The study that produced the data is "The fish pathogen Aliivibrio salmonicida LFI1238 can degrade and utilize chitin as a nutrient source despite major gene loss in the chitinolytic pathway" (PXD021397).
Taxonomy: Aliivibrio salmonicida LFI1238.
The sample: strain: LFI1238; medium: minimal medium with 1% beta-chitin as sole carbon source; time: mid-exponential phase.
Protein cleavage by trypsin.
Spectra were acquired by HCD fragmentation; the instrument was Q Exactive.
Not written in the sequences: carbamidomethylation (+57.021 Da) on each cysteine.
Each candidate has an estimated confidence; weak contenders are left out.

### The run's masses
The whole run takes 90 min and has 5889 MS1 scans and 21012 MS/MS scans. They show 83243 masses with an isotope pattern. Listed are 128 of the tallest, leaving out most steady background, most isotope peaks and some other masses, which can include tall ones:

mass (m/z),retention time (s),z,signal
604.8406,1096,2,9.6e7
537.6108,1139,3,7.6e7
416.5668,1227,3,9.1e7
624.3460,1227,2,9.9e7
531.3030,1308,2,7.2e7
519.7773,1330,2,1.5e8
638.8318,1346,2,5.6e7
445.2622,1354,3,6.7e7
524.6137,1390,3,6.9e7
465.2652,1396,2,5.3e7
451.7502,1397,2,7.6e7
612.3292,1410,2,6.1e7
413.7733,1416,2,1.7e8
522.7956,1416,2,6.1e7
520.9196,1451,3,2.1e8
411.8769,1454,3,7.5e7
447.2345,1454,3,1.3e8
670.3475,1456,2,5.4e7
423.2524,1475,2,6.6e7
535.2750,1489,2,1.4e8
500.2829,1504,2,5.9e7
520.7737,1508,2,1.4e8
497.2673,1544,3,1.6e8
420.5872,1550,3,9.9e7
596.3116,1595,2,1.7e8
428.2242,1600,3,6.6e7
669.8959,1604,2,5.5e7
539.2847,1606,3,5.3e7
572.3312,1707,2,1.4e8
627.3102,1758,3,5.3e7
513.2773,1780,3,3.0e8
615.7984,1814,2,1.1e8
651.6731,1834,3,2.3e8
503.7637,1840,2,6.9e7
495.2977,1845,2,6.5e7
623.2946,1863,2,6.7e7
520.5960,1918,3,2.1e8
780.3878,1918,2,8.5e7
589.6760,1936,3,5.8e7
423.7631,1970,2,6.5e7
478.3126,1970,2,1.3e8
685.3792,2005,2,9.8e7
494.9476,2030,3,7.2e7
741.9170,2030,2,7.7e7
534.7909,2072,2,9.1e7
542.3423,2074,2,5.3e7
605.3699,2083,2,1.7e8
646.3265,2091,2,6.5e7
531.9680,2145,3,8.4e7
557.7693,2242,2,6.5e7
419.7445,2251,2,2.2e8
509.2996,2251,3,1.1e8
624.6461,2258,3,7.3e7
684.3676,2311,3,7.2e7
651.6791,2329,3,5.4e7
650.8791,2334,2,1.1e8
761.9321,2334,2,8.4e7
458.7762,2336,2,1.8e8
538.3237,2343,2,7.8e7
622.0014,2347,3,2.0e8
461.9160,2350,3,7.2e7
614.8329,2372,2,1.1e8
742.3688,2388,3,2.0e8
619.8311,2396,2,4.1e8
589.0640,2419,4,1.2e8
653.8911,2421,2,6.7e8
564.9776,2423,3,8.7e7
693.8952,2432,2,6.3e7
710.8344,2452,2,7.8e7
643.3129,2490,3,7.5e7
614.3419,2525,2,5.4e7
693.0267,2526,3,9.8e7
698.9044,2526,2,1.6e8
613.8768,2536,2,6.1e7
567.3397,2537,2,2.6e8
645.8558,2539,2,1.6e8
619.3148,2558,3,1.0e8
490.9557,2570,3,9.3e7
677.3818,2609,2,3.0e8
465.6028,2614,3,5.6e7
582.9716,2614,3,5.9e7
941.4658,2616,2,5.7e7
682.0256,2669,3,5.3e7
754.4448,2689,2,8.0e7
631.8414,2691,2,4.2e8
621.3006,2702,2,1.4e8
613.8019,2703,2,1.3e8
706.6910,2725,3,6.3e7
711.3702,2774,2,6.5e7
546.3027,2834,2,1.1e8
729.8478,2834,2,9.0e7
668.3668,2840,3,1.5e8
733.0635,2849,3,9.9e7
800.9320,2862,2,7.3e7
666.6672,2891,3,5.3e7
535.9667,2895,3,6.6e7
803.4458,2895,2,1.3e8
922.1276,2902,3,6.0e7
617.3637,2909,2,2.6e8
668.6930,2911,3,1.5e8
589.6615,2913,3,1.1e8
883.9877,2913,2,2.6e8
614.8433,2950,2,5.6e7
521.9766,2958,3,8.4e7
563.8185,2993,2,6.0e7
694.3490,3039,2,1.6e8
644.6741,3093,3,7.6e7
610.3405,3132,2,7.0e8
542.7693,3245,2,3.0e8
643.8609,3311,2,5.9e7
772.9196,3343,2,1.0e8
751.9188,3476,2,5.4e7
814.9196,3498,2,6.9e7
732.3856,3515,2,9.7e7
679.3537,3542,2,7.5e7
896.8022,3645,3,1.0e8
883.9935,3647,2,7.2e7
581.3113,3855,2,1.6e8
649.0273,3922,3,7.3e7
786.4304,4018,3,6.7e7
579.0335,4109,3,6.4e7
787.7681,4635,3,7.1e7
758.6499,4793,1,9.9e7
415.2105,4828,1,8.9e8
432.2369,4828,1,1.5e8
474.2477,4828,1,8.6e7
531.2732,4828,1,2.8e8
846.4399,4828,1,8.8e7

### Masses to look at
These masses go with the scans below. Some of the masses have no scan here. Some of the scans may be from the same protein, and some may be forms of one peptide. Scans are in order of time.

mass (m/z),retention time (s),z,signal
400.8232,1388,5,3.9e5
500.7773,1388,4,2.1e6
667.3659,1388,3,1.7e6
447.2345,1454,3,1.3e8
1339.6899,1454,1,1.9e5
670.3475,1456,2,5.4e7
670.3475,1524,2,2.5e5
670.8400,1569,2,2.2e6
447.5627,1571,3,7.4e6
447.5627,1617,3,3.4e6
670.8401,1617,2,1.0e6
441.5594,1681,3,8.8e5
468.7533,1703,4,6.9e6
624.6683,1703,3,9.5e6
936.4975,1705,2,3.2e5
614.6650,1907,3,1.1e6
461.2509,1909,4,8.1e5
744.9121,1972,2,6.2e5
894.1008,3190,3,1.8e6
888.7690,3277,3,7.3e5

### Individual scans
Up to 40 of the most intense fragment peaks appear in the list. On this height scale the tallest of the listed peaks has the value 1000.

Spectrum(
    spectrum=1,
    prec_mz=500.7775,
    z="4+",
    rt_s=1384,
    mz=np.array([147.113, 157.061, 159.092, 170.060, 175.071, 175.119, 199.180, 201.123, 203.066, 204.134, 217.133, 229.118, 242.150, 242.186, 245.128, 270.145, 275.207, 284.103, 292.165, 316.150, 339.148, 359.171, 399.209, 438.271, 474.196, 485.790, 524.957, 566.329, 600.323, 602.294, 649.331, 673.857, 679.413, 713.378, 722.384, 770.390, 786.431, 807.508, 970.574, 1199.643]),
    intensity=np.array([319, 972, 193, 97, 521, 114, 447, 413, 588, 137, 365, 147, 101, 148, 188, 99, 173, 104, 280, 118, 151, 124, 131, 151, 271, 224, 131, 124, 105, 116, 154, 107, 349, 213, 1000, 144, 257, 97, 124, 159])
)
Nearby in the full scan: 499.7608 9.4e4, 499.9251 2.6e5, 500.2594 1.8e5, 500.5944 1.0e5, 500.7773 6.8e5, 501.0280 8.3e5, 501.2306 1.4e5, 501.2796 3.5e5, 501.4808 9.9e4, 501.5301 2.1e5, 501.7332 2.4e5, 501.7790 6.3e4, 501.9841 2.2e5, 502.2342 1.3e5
Best hit: SDIIKPFNDYKIQYKK, probability 0.99
From: Exported protein, putative phage protein (VSAL_I1922, B6EGM7)
Annotation: 147.113 (y(1)+), 275.207 (y(2)+), 438.271 (y(3)+), 566.329 (y(4)+), 679.413 (y(5)+), 807.508 (y(6)+), 970.574 (y(7)+), 485.790 (y(7)++), 1199.643 (y(9)+), 600.323 (y(9)++), 673.857 (y(10)++), 722.384 (y(11)++), 786.431 (y(12)++), 203.066 (b(2)+), 316.150 (b(3)+), 713.378 (y(11)-H2O++), 175.071 (a(2)+), 201.123 (internal DI-CO), 217.133 (internal PF-CO), 229.118 (internal DI), 242.150 (internal IQ), 242.186 (internal IK), 245.128 (internal PF), 292.165 (internal YK), 359.171 (internal PFN), 474.196 (internal PFND)

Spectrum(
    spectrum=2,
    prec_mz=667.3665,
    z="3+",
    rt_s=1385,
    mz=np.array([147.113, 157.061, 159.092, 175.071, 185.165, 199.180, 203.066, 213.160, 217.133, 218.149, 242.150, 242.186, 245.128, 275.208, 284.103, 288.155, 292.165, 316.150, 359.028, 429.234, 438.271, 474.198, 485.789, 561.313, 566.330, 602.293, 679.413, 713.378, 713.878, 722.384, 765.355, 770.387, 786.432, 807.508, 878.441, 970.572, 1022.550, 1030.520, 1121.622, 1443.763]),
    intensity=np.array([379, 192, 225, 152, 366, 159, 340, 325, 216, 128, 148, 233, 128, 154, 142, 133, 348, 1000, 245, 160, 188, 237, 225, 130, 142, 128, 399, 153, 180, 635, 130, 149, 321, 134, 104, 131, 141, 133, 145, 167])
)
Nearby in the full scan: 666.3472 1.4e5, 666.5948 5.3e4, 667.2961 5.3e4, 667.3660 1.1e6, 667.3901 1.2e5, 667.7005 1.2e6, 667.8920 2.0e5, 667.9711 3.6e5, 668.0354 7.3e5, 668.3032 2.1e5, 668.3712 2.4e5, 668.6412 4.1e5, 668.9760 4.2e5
Same neutral mass as scan 1, at another charge and at about the same time. Shared peaks include that scan's y(3)+, y(4)+, y(5)+, y(6)+, y(7)+, y(7)++, y(11)++ and y(12)++.
Best hit: SDIIKPFNDYKIQYKK, probability 0.99
From: Exported protein, putative phage protein (VSAL_I1922, B6EGM7)
Annotation: 147.113 (y(1)+), 275.208 (y(2)+), 438.271 (y(3)+), 566.330 (y(4)+), 679.413 (y(5)+), 807.508 (y(6)+), 970.572 (y(7)+), 485.789 (y(7)++), 1443.763 (y(11)+), 722.384 (y(11)++), 786.432 (y(12)++), 203.066 (b(2)+), 316.150 (b(3)+), 429.234 (b(4)+), 1030.520 (b(9)+), 713.378 (y(11)-H2O++), 713.878 (y(11)-NH3++), 175.071 (a(2)+), 288.155 (a(3)+), 217.133 (internal PF-CO), 242.150 (internal IQ), 242.186 (internal IK), 245.128 (internal PF), 292.165 (internal YK), 474.198 (internal PFND), 765.355 (internal PFNDYK)

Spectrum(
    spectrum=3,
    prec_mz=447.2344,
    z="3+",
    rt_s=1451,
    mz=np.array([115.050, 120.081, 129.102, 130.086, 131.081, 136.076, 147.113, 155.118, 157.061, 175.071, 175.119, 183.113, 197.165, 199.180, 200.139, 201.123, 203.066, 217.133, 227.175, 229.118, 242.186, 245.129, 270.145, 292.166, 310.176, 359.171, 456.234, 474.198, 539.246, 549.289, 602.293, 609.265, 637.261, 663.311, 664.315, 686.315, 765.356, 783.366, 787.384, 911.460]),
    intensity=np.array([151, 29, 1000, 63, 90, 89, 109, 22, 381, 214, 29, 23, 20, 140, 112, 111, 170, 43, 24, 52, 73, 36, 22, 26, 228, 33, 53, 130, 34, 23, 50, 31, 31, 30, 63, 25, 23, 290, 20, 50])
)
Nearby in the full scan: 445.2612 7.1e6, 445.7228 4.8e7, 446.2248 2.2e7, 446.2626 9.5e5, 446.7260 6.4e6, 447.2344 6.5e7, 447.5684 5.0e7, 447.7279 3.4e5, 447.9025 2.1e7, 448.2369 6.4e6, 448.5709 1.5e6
Against scan 2, this peptide measures about 660.40 Da lighter. Shared peaks include that scan's b(2)+ and y(1)+. Shifted by that mass, divided by the ion's charge: scan 2's y(7)+ to 310.176 (y(2)+ here), y(11)+ to 783.366 (y(6)+ here), y(12)++ to 456.234 (y(7)++ here).
Best hit: SDIIKPFNDYK, probability 0.99
From: Exported protein, putative phage protein (VSAL_I1922, B6EGM7)
Annotation: 147.113 (y(1)+), 310.176 (y(2)+), 539.246 (y(4)+), 686.315 (y(5)+), 783.366 (y(6)+), 911.460 (y(7)+), 456.234 (y(7)++), 203.066 (b(2)+), 129.102 (y(1)-H2O+), 130.086 (y(1)-NH3+), 292.166 (y(2)-H2O+), 765.356 (y(6)-H2O+), 175.071 (a(2)+), 359.171 (internal PFN), 474.198 (internal PFND), 637.261 (internal PFNDY), 120.081 (immonium F), 136.076 (immonium Y)

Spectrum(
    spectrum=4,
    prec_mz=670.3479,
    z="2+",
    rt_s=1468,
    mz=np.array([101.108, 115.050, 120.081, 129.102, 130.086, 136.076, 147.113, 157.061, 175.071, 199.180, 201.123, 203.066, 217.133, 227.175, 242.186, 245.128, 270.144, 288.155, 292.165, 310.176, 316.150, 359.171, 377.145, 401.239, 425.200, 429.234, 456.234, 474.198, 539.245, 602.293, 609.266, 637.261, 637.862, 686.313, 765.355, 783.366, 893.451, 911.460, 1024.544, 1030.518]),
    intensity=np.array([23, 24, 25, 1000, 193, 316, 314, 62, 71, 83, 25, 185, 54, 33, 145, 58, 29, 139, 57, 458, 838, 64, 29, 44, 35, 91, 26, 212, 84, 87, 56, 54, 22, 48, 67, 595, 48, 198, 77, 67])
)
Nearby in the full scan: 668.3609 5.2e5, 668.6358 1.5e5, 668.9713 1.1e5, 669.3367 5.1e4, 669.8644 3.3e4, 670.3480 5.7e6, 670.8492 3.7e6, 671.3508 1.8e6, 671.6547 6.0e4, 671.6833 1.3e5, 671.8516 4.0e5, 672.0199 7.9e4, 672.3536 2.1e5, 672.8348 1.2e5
Same neutral mass as scan 3, at another charge and at about the same time. The peaks in common include that scan's b(2)+, y(1)+, y(2)+, y(4)+, y(5)+, y(6)+, y(7)+ and y(7)++.
Best hit: SDIIKPFNDYK, probability 0.99
From: Exported protein, putative phage protein (VSAL_I1922, B6EGM7)
Annotation: 147.113 (y(1)+), 310.176 (y(2)+), 425.200 (y(3)+), 539.245 (y(4)+), 686.313 (y(5)+), 783.366 (y(6)+), 911.460 (y(7)+), 456.234 (y(7)++), 1024.544 (y(8)+), 203.066 (b(2)+), 316.150 (b(3)+), 429.234 (b(4)+), 1030.518 (b(9)+), 129.102 (y(1)-H2O+), 130.086 (y(1)-NH3+), 292.165 (y(2)-H2O+), 765.355 (y(6)-H2O+), 893.451 (y(7)-H2O+), 175.071 (a(2)+), 288.155 (a(3)+), 401.239 (a(4)+), 199.180 (internal II-CO), 217.133 (internal PF-CO), 227.175 (internal II), 242.186 (internal IK), 245.128 (internal PF), 359.171 (internal PFN), 377.145 (internal FND), 474.198 (internal PFND), 637.261 (internal PFNDY), 101.108 (immonium K), 120.081 (immonium F), 136.076 (immonium Y)

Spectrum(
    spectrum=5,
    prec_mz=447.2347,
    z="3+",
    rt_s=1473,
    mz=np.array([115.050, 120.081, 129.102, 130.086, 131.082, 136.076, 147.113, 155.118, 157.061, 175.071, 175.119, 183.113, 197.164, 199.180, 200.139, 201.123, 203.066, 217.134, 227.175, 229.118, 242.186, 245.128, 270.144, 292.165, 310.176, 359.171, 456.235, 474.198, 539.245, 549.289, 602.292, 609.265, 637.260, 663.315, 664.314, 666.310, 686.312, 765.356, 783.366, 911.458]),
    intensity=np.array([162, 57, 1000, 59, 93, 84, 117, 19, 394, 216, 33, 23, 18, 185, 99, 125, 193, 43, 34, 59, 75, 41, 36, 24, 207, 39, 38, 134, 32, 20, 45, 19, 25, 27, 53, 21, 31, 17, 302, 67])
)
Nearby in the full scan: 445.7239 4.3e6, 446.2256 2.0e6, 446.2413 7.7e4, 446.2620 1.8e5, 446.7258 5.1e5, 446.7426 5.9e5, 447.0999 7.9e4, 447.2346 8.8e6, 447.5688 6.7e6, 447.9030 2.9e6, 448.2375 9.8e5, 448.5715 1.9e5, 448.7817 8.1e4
The same precursor as scan 3 and at about the same time. The peaks in common include that scan's b(2)+, y(1)+, y(2)+, y(4)+, y(5)+, y(6)+, y(7)+ and y(7)++.
Best hit: SDIIKPFNDYK, probability 0.99
From: Exported protein, putative phage protein (VSAL_I1922, B6EGM7)
Annotation: 147.113 (y(1)+), 310.176 (y(2)+), 539.245 (y(4)+), 686.312 (y(5)+), 783.366 (y(6)+), 911.458 (y(7)+), 456.235 (y(7)++), 203.066 (b(2)+), 129.102 (y(1)-H2O+), 130.086 (y(1)-NH3+), 292.165 (y(2)-H2O+), 765.356 (y(6)-H2O+), 175.071 (a(2)+), 359.171 (internal PFN), 474.198 (internal PFND), 637.260 (internal PFNDY), 120.081 (immonium F), 136.076 (immonium Y)

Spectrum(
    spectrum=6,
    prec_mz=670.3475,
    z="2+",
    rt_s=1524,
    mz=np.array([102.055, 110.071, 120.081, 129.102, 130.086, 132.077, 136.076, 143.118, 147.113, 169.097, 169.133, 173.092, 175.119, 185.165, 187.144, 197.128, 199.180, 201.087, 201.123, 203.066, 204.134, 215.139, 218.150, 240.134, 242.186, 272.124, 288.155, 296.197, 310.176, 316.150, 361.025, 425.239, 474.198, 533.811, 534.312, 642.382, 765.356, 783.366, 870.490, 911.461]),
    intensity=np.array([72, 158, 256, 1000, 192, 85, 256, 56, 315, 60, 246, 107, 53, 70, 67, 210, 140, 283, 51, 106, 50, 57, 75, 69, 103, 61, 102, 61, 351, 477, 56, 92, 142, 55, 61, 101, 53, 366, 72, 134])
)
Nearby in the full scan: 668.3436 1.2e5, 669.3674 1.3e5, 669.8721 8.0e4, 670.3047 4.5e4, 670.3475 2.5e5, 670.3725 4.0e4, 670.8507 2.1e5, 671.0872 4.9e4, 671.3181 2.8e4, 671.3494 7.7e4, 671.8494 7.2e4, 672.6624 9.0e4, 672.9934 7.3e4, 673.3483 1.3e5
Same precursor as scan 4. Shared peaks include scan 4's b(2)+, b(3)+, y(1)+, y(2)+, y(6)+ and y(7)+.
Best hit: SDIIKPFNDYK, probability 0.99
From: Exported protein, putative phage protein (VSAL_I1922, B6EGM7)
Annotation: 147.113 (y(1)+), 310.176 (y(2)+), 783.366 (y(6)+), 911.461 (y(7)+), 203.066 (b(2)+), 316.150 (b(3)+), 129.102 (y(1)-H2O+), 130.086 (y(1)-NH3+), 765.356 (y(6)-H2O+), 288.155 (a(3)+), 242.186 (internal IK), 474.198 (internal PFND), 120.081 (immonium F), 136.076 (immonium Y)

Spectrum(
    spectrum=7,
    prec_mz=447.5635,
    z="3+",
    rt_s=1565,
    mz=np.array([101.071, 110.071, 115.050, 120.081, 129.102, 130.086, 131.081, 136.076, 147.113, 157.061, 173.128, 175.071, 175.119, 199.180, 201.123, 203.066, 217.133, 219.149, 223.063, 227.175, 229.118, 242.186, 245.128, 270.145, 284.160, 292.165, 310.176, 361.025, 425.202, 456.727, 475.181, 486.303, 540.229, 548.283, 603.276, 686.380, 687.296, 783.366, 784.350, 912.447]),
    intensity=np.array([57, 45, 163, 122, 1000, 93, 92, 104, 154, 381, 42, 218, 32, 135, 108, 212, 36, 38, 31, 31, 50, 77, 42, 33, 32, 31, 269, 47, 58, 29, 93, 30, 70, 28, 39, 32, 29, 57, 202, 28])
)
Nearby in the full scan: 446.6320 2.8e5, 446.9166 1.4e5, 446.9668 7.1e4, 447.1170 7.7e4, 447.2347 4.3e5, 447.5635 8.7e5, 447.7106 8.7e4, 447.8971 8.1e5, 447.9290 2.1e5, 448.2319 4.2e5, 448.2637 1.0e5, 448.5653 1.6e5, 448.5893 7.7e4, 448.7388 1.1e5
Compared with scan 5, the neutral mass is about 0.99 Da heavier. Recurring here: that scan's b(2)+, y(1)+ and y(2)+. Moved by the same mass, divided by the ion's charge: that scan's y(4)+ to 540.229, y(5)+ to 687.296, y(6)+ to 784.350, y(7)+ to 912.447, y(7)++ to 456.727.
Best hit: SDIIKPFN(+0.98)DYK, probability 0.99
From: Exported protein, putative phage protein (VSAL_I1922, B6EGM7)
Annotation: 147.113 (y(1)+), 310.176 (y(2)+), 425.202 (y(3)+), 540.229 (y(4)+), 687.296 (y(5)+), 784.350 (y(6)+), 912.447 (y(7)+), 456.727 (y(7)++), 203.066 (b(2)+), 129.102 (y(1)-H2O+), 130.086 (y(1)-NH3+), 292.165 (y(2)-H2O+), 175.071 (a(2)+), 475.181 (internal PFN(+0.98)D), 486.303 (internal IKPF), 120.081 (immonium F), 136.076 (immonium Y)

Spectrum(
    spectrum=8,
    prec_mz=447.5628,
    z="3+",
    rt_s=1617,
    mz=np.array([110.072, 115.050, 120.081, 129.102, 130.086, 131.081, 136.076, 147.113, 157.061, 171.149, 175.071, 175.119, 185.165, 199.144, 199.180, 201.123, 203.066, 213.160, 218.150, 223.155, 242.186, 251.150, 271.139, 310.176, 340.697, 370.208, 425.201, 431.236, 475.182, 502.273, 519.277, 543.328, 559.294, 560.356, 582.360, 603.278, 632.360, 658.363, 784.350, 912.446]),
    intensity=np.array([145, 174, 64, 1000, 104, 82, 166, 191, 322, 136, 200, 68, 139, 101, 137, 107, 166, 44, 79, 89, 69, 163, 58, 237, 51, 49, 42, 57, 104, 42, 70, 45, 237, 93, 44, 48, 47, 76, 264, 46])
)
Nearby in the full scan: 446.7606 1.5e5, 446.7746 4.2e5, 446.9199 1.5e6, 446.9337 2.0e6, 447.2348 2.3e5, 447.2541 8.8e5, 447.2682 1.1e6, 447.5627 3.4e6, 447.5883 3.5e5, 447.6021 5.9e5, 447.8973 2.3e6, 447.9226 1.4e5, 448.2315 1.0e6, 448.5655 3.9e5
Same precursor as scan 7. Shared peaks include that scan's b(2)+, y(1)+, y(2)+, y(3)+, y(6)+ and y(7)+.
Best hit: SDIIKPFN(+0.98)DYK, probability 0.95
From: Exported protein, putative phage protein (VSAL_I1922, B6EGM7)
Annotation: 147.113 (y(1)+), 310.176 (y(2)+), 425.201 (y(3)+), 784.350 (y(6)+), 912.446 (y(7)+), 203.066 (b(2)+), 129.102 (y(1)-H2O+), 130.086 (y(1)-NH3+), 175.071 (a(2)+), 475.182 (internal PFN(+0.98)D), 120.081 (immonium F), 136.076 (immonium Y)

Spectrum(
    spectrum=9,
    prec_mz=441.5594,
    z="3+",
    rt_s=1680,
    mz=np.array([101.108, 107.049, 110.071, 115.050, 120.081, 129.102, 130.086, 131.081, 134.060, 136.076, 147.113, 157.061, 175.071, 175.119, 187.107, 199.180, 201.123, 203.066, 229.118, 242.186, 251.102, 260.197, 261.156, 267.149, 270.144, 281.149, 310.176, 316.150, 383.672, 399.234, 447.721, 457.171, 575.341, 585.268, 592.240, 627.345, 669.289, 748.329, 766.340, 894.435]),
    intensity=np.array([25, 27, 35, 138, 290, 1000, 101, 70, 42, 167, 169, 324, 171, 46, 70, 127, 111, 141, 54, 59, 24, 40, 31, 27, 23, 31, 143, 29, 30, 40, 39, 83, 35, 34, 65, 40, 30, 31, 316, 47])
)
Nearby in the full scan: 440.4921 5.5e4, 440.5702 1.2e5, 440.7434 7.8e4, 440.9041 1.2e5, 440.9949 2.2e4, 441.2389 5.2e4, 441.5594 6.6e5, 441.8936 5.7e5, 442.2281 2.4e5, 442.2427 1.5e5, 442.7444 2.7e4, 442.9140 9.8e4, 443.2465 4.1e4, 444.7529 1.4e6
Against scan 6, this peptide measures about 17.02 Da lighter. Recurring here: that scan's b(2)+, b(3)+, y(1)+ and y(2)+. Moved by the same mass: scan 6's y(6)+ to 766.340, y(7)+ to 894.435.
Best hit: SDIIKPFN(-17.03)DYK, probability 0.70
From: Exported protein, putative phage protein (VSAL_I1922, B6EGM7), if the peptide is right
Annotation: 147.113 (y(1)+), 310.176 (y(2)+), 669.289 (y(5)+), 766.340 (y(6)+), 383.672 (y(6)++), 894.435 (y(7)+), 447.721 (y(7)++), 203.066 (b(2)+), 316.150 (b(3)+), 129.102 (y(1)-H2O+), 130.086 (y(1)-NH3+), 748.329 (y(6)-H2O+), 175.071 (a(2)+), 457.171 (internal PFN(-17.03)D), 101.108 (immonium K), 120.081 (immonium F), 136.076 (immonium Y)

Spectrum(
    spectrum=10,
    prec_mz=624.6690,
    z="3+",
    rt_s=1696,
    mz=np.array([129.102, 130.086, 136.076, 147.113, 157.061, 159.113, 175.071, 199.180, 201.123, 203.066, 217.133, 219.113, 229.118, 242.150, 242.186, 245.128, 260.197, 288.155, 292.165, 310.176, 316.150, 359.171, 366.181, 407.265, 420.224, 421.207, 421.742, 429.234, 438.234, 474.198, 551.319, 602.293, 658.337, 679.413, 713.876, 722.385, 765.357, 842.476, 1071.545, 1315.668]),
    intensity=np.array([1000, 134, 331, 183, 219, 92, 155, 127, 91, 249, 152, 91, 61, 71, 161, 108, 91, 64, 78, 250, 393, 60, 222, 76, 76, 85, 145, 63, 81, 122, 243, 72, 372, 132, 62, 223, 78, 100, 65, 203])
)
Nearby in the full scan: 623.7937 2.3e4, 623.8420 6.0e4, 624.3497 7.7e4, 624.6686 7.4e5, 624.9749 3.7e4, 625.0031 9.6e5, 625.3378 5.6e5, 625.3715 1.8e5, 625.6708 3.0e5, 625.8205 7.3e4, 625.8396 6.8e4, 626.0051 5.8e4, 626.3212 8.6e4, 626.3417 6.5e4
Against scan 2, the neutral mass is about 128.09 Da lighter. Recurring here: that scan's b(2)+, b(3)+, b(4)+ and y(1)+. Shifted by that mass: that scan's y(3)+ to 310.176 (y(2)+ here), y(4)+ to 438.234 (y(3)+ here), y(5)+ to 551.319 (y(4)+ here), y(6)+ to 679.413 (y(5)+ here), y(7)+ to 842.476 (y(6)+ here).
Best hit: SDIIKPFNDYKIQYK, probability 0.99
From: Exported protein, putative phage protein (VSAL_I1922, B6EGM7)
Annotation: 147.113 (y(1)+), 310.176 (y(2)+), 438.234 (y(3)+), 551.319 (y(4)+), 679.413 (y(5)+), 842.476 (y(6)+), 421.742 (y(6)++), 1071.545 (y(8)+), 1315.668 (y(10)+), 658.337 (y(10)++), 722.385 (y(11)++), 203.066 (b(2)+), 316.150 (b(3)+), 429.234 (b(4)+), 129.102 (y(1)-H2O+), 130.086 (y(1)-NH3+), 292.165 (y(2)-H2O+), 420.224 (y(3)-H2O+), 421.207 (y(3)-NH3+), 713.876 (y(11)-NH3++), 175.071 (a(2)+), 288.155 (a(3)+), 201.123 (internal DI-CO), 217.133 (internal PF-CO), 229.118 (internal DI), 242.150 (internal IQ), 242.186 (internal IK), 245.128 (internal PF), 359.171 (internal PFN), 474.198 (internal PFND), 765.357 (internal PFNDYK), 136.076 (immonium Y)

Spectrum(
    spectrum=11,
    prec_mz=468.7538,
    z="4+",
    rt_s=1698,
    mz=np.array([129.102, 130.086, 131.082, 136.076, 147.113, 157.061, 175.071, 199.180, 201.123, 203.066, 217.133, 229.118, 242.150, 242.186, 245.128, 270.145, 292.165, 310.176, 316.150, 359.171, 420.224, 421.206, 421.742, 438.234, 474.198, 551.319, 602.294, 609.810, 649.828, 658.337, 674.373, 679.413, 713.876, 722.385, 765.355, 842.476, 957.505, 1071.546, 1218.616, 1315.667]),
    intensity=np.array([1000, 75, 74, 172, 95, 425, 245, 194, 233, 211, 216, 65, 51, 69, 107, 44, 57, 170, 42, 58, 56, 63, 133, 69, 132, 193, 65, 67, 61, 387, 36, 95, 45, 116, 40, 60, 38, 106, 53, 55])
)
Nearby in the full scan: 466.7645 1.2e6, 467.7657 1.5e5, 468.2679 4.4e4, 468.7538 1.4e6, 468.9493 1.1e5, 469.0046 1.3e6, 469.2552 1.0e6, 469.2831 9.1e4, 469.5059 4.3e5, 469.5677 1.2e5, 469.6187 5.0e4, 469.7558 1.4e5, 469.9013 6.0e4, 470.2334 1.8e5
Same neutral mass as scan 10, in a different charge state and at about the same time. Recurring here: that scan's y(4)+, y(5)+, y(6)+, y(6)++, y(8)+, y(10)+, y(10)++ and y(11)++.
Best hit: SDIIKPFNDYKIQYK, probability 0.99
From: Exported protein, putative phage protein (VSAL_I1922, B6EGM7)
Annotation: 147.113 (y(1)+), 310.176 (y(2)+), 438.234 (y(3)+), 551.319 (y(4)+), 679.413 (y(5)+), 842.476 (y(6)+), 421.742 (y(6)++), 957.505 (y(7)+), 1071.546 (y(8)+), 1218.616 (y(9)+), 609.810 (y(9)++), 1315.667 (y(10)+), 658.337 (y(10)++), 722.385 (y(11)++), 203.066 (b(2)+), 316.150 (b(3)+), 129.102 (y(1)-H2O+), 130.086 (y(1)-NH3+), 292.165 (y(2)-H2O+), 420.224 (y(3)-H2O+), 421.206 (y(3)-NH3+), 649.828 (y(10)-NH3++), 713.876 (y(11)-NH3++), 175.071 (a(2)+), 201.123 (internal DI-CO), 217.133 (internal PF-CO), 229.118 (internal DI), 242.150 (internal IQ), 242.186 (internal IK), 245.128 (internal PF), 359.171 (internal PFN), 474.198 (internal PFND), 765.355 (internal PFNDYK), 136.076 (immonium Y)

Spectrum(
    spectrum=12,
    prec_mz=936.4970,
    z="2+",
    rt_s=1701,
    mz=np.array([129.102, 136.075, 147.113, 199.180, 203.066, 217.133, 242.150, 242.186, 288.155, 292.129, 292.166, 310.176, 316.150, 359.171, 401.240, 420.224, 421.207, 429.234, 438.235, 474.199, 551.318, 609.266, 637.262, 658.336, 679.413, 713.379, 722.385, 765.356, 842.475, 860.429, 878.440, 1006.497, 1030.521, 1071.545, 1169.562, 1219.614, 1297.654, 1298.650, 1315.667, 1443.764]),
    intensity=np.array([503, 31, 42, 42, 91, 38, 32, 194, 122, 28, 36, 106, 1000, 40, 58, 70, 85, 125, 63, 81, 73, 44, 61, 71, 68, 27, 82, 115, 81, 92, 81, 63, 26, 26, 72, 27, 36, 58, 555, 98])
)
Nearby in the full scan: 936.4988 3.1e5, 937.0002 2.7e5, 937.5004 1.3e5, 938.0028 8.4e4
Same neutral mass as scan 10, in a different charge state and at about the same time. The peaks in common include scan 10's y(3)+, y(4)+, y(5)+, y(6)+, y(8)+, y(10)+, y(10)++ and y(11)++.
Best hit: SDIIKPFNDYKIQYK, probability 0.99
From: Exported protein, putative phage protein (VSAL_I1922, B6EGM7)
Annotation: 147.113 (y(1)+), 310.176 (y(2)+), 438.235 (y(3)+), 551.318 (y(4)+), 679.413 (y(5)+), 842.475 (y(6)+), 1071.545 (y(8)+), 1315.667 (y(10)+), 658.336 (y(10)++), 1443.764 (y(11)+), 722.385 (y(11)++), 203.066 (b(2)+), 316.150 (b(3)+), 429.234 (b(4)+), 1030.521 (b(9)+), 129.102 (y(1)-H2O+), 292.166 (y(2)-H2O+), 420.224 (y(3)-H2O+), 421.207 (y(3)-NH3+), 1297.654 (y(10)-H2O+), 1298.650 (y(10)-NH3+), 713.379 (y(11)-H2O++), 288.155 (a(3)+), 401.240 (a(4)+), 242.150 (internal IQ), 242.186 (internal IK), 292.129 (internal QY), 359.171 (internal PFN), 474.199 (internal PFND), 637.262 (internal PFNDY), 765.356 (internal PFNDYK), 136.075 (immonium Y)

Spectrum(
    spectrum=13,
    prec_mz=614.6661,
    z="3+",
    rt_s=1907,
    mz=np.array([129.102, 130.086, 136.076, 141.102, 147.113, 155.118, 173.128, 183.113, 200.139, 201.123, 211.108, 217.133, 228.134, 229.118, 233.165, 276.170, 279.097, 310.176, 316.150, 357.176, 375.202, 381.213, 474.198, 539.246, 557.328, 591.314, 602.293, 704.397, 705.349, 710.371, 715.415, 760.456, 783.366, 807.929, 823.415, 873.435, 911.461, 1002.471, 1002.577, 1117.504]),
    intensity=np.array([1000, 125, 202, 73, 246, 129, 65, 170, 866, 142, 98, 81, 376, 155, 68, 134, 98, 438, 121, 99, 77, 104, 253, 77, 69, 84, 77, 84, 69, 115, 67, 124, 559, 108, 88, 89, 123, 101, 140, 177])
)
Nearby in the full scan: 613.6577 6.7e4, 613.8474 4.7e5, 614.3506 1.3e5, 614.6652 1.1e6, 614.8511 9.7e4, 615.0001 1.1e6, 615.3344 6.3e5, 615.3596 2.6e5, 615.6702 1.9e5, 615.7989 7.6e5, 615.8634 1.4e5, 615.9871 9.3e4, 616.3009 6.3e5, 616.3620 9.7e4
Against scan 5, the neutral mass is about 502.29 Da heavier. Recurring here: that scan's y(1)+, y(2)+, y(4)+, y(6)+ and y(7)+. Moved by the same mass: that scan's b(2)+ to 705.349 (b(6)+ here).
Best hit: NIFKSDIIKPFNDYK, probability 0.99
From: Exported protein, putative phage protein (VSAL_I1922, B6EGM7)
Annotation: 147.113 (y(1)+), 310.176 (y(2)+), 539.246 (y(4)+), 783.366 (y(6)+), 911.461 (y(7)+), 807.929 (y(13)++), 228.134 (b(2)+), 375.202 (b(3)+), 705.349 (b(6)+), 129.102 (y(1)-H2O+), 130.086 (y(1)-NH3+), 211.108 (b(2)-NH3+), 200.139 (a(2)+), 201.123 (internal DI-CO), 229.118 (internal DI), 276.170 (internal FK), 279.097 (internal DY), 316.150 (internal SDI), 474.198 (internal PFND), 136.076 (immonium Y)

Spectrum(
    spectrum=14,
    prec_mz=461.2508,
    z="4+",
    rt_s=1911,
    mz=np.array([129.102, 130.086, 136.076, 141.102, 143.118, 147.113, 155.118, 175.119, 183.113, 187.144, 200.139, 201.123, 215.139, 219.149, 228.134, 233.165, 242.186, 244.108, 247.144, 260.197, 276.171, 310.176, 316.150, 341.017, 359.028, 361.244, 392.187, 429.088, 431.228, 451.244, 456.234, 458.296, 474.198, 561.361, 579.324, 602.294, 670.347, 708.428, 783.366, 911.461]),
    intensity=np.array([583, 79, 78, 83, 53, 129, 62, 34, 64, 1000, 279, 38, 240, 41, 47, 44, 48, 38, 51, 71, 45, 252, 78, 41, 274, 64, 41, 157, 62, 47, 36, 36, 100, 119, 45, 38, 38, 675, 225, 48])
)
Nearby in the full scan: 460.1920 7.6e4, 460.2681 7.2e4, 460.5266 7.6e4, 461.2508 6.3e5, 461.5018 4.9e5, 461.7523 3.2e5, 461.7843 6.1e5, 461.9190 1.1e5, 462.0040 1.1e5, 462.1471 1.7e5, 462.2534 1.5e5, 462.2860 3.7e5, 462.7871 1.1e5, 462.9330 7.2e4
Same neutral mass as scan 13, in a different charge state and at about the same time. The peaks in common include scan 13's b(2)+, y(1)+, y(2)+, y(6)+ and y(7)+.
Best hit: NIFKSDIIKPFNDYK, probability 0.90
From: Exported protein, putative phage protein (VSAL_I1922, B6EGM7)
Annotation: 147.113 (y(1)+), 310.176 (y(2)+), 783.366 (y(6)+), 392.187 (y(6)++), 911.461 (y(7)+), 456.234 (y(7)++), 670.347 (y(11)++), 228.134 (b(2)+), 129.102 (y(1)-H2O+), 130.086 (y(1)-NH3+), 200.139 (a(2)+), 316.150 (internal SDI), 474.198 (internal PFND), 136.076 (immonium Y)

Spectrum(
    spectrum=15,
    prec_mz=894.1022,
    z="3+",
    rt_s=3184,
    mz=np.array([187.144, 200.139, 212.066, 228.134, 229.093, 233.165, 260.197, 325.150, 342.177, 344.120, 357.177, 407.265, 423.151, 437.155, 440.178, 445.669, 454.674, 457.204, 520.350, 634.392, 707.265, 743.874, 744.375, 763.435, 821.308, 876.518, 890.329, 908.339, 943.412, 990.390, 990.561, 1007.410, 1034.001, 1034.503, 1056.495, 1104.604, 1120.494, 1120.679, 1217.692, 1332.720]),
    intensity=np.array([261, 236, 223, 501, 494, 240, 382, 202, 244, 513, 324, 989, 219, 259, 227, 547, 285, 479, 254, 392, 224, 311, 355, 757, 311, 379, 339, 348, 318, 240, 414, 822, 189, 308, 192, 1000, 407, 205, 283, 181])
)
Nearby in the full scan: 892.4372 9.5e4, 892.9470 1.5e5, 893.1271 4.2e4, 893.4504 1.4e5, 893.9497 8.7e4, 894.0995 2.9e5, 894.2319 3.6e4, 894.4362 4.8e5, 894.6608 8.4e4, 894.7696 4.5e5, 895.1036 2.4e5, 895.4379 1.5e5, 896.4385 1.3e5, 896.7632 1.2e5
Best hit: KM(+15.99)SDDNNSVLNNDINNIENIFIK, probability 0.99
From: Exported protein, putative phage protein (VSAL_I1922, B6EGM7)
Annotation: 260.197 (y(2)+), 407.265 (y(3)+), 520.350 (y(4)+), 634.392 (y(5)+), 763.435 (y(6)+), 876.518 (y(7)+), 990.561 (y(8)+), 1104.604 (y(9)+), 1217.692 (y(10)+), 1332.720 (y(11)+), 707.265 (b(6)+), 821.308 (b(7)+), 908.339 (b(8)+), 454.674 (b(8)++), 1007.410 (b(9)+), 1120.494 (b(10)+), 890.329 (b(8)-H2O+), 445.669 (b(8)-H2O++), 943.412 (b(9)-CH4SO+), 990.390 (b(9)-NH3+), 1056.495 (b(10)-CH4SO+), 200.139 (internal LN-CO), 228.134 (internal LN), 229.093 (internal NN), 342.177 (internal LNN), 344.120 (internal DNN), 357.177 (internal NIE), 457.204 (internal LNND)

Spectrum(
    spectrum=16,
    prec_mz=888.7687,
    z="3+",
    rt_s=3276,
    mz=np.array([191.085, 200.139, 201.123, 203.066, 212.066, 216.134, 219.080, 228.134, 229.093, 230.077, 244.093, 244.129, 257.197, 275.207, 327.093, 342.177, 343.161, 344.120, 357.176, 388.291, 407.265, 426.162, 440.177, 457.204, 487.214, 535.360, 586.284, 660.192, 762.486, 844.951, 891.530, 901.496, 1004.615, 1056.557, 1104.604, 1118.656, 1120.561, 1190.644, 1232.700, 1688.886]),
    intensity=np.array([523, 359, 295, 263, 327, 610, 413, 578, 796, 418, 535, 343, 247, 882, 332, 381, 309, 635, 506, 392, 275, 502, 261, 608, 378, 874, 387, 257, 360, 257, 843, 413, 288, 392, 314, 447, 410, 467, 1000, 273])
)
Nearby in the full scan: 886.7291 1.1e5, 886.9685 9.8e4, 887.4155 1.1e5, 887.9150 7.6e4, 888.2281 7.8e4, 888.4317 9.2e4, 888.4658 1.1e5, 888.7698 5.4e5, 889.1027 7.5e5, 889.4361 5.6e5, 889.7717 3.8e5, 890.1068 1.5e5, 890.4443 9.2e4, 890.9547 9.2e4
Best hit: no confident match

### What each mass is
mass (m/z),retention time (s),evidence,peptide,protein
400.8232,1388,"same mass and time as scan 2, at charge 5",SDIIKPFNDYKIQYKK,"Exported protein, putative phage protein (B6EGM7)"
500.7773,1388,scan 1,SDIIKPFNDYKIQYKK,"Exported protein, putative phage protein (B6EGM7)"
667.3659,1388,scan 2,SDIIKPFNDYKIQYKK,"Exported protein, putative phage protein (B6EGM7)"
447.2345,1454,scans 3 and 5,SDIIKPFNDYK,"Exported protein, putative phage protein (B6EGM7)"
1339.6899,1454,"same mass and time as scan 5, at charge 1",SDIIKPFNDYK,"Exported protein, putative phage protein (B6EGM7)"
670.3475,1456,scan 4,SDIIKPFNDYK,"Exported protein, putative phage protein (B6EGM7)"
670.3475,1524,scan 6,SDIIKPFNDYK,"Exported protein, putative phage protein (B6EGM7)"
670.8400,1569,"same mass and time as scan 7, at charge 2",SDIIKPFN(+0.98)DYK,"Exported protein, putative phage protein (B6EGM7)"
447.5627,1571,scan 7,SDIIKPFN(+0.98)DYK,"Exported protein, putative phage protein (B6EGM7)"
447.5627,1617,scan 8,SDIIKPFN(+0.98)DYK,"Exported protein, putative phage protein (B6EGM7)"
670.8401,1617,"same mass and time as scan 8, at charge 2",SDIIKPFN(+0.98)DYK,"Exported protein, putative phage protein (B6EGM7)"
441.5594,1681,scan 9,SDIIKPFN(-17.03)DYK (uncertain),"Exported protein, putative phage protein (B6EGM7), if the peptide is right"
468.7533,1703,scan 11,SDIIKPFNDYKIQYK,"Exported protein, putative phage protein (B6EGM7)"
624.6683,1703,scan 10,SDIIKPFNDYKIQYK,"Exported protein, putative phage protein (B6EGM7)"
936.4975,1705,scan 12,SDIIKPFNDYKIQYK,"Exported protein, putative phage protein (B6EGM7)"
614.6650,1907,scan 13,NIFKSDIIKPFNDYK,"Exported protein, putative phage protein (B6EGM7)"
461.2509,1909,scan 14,NIFKSDIIKPFNDYK,"Exported protein, putative phage protein (B6EGM7)"
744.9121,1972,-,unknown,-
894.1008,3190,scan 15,KM(+15.99)SDDNNSVLNNDINNIENIFIK,"Exported protein, putative phage protein (B6EGM7)"
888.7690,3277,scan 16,unknown,-

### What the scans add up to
- Scans 1, 2, 3, 4, 5, 6, 7, 8, 10, 11, 12, 13, 14 and 15: 5 peptides of Exported protein, putative phage protein (VSAL_I1922, B6EGM7). These scans cover residues 59-100 of its 741 residues. Scan 9 may belong here too.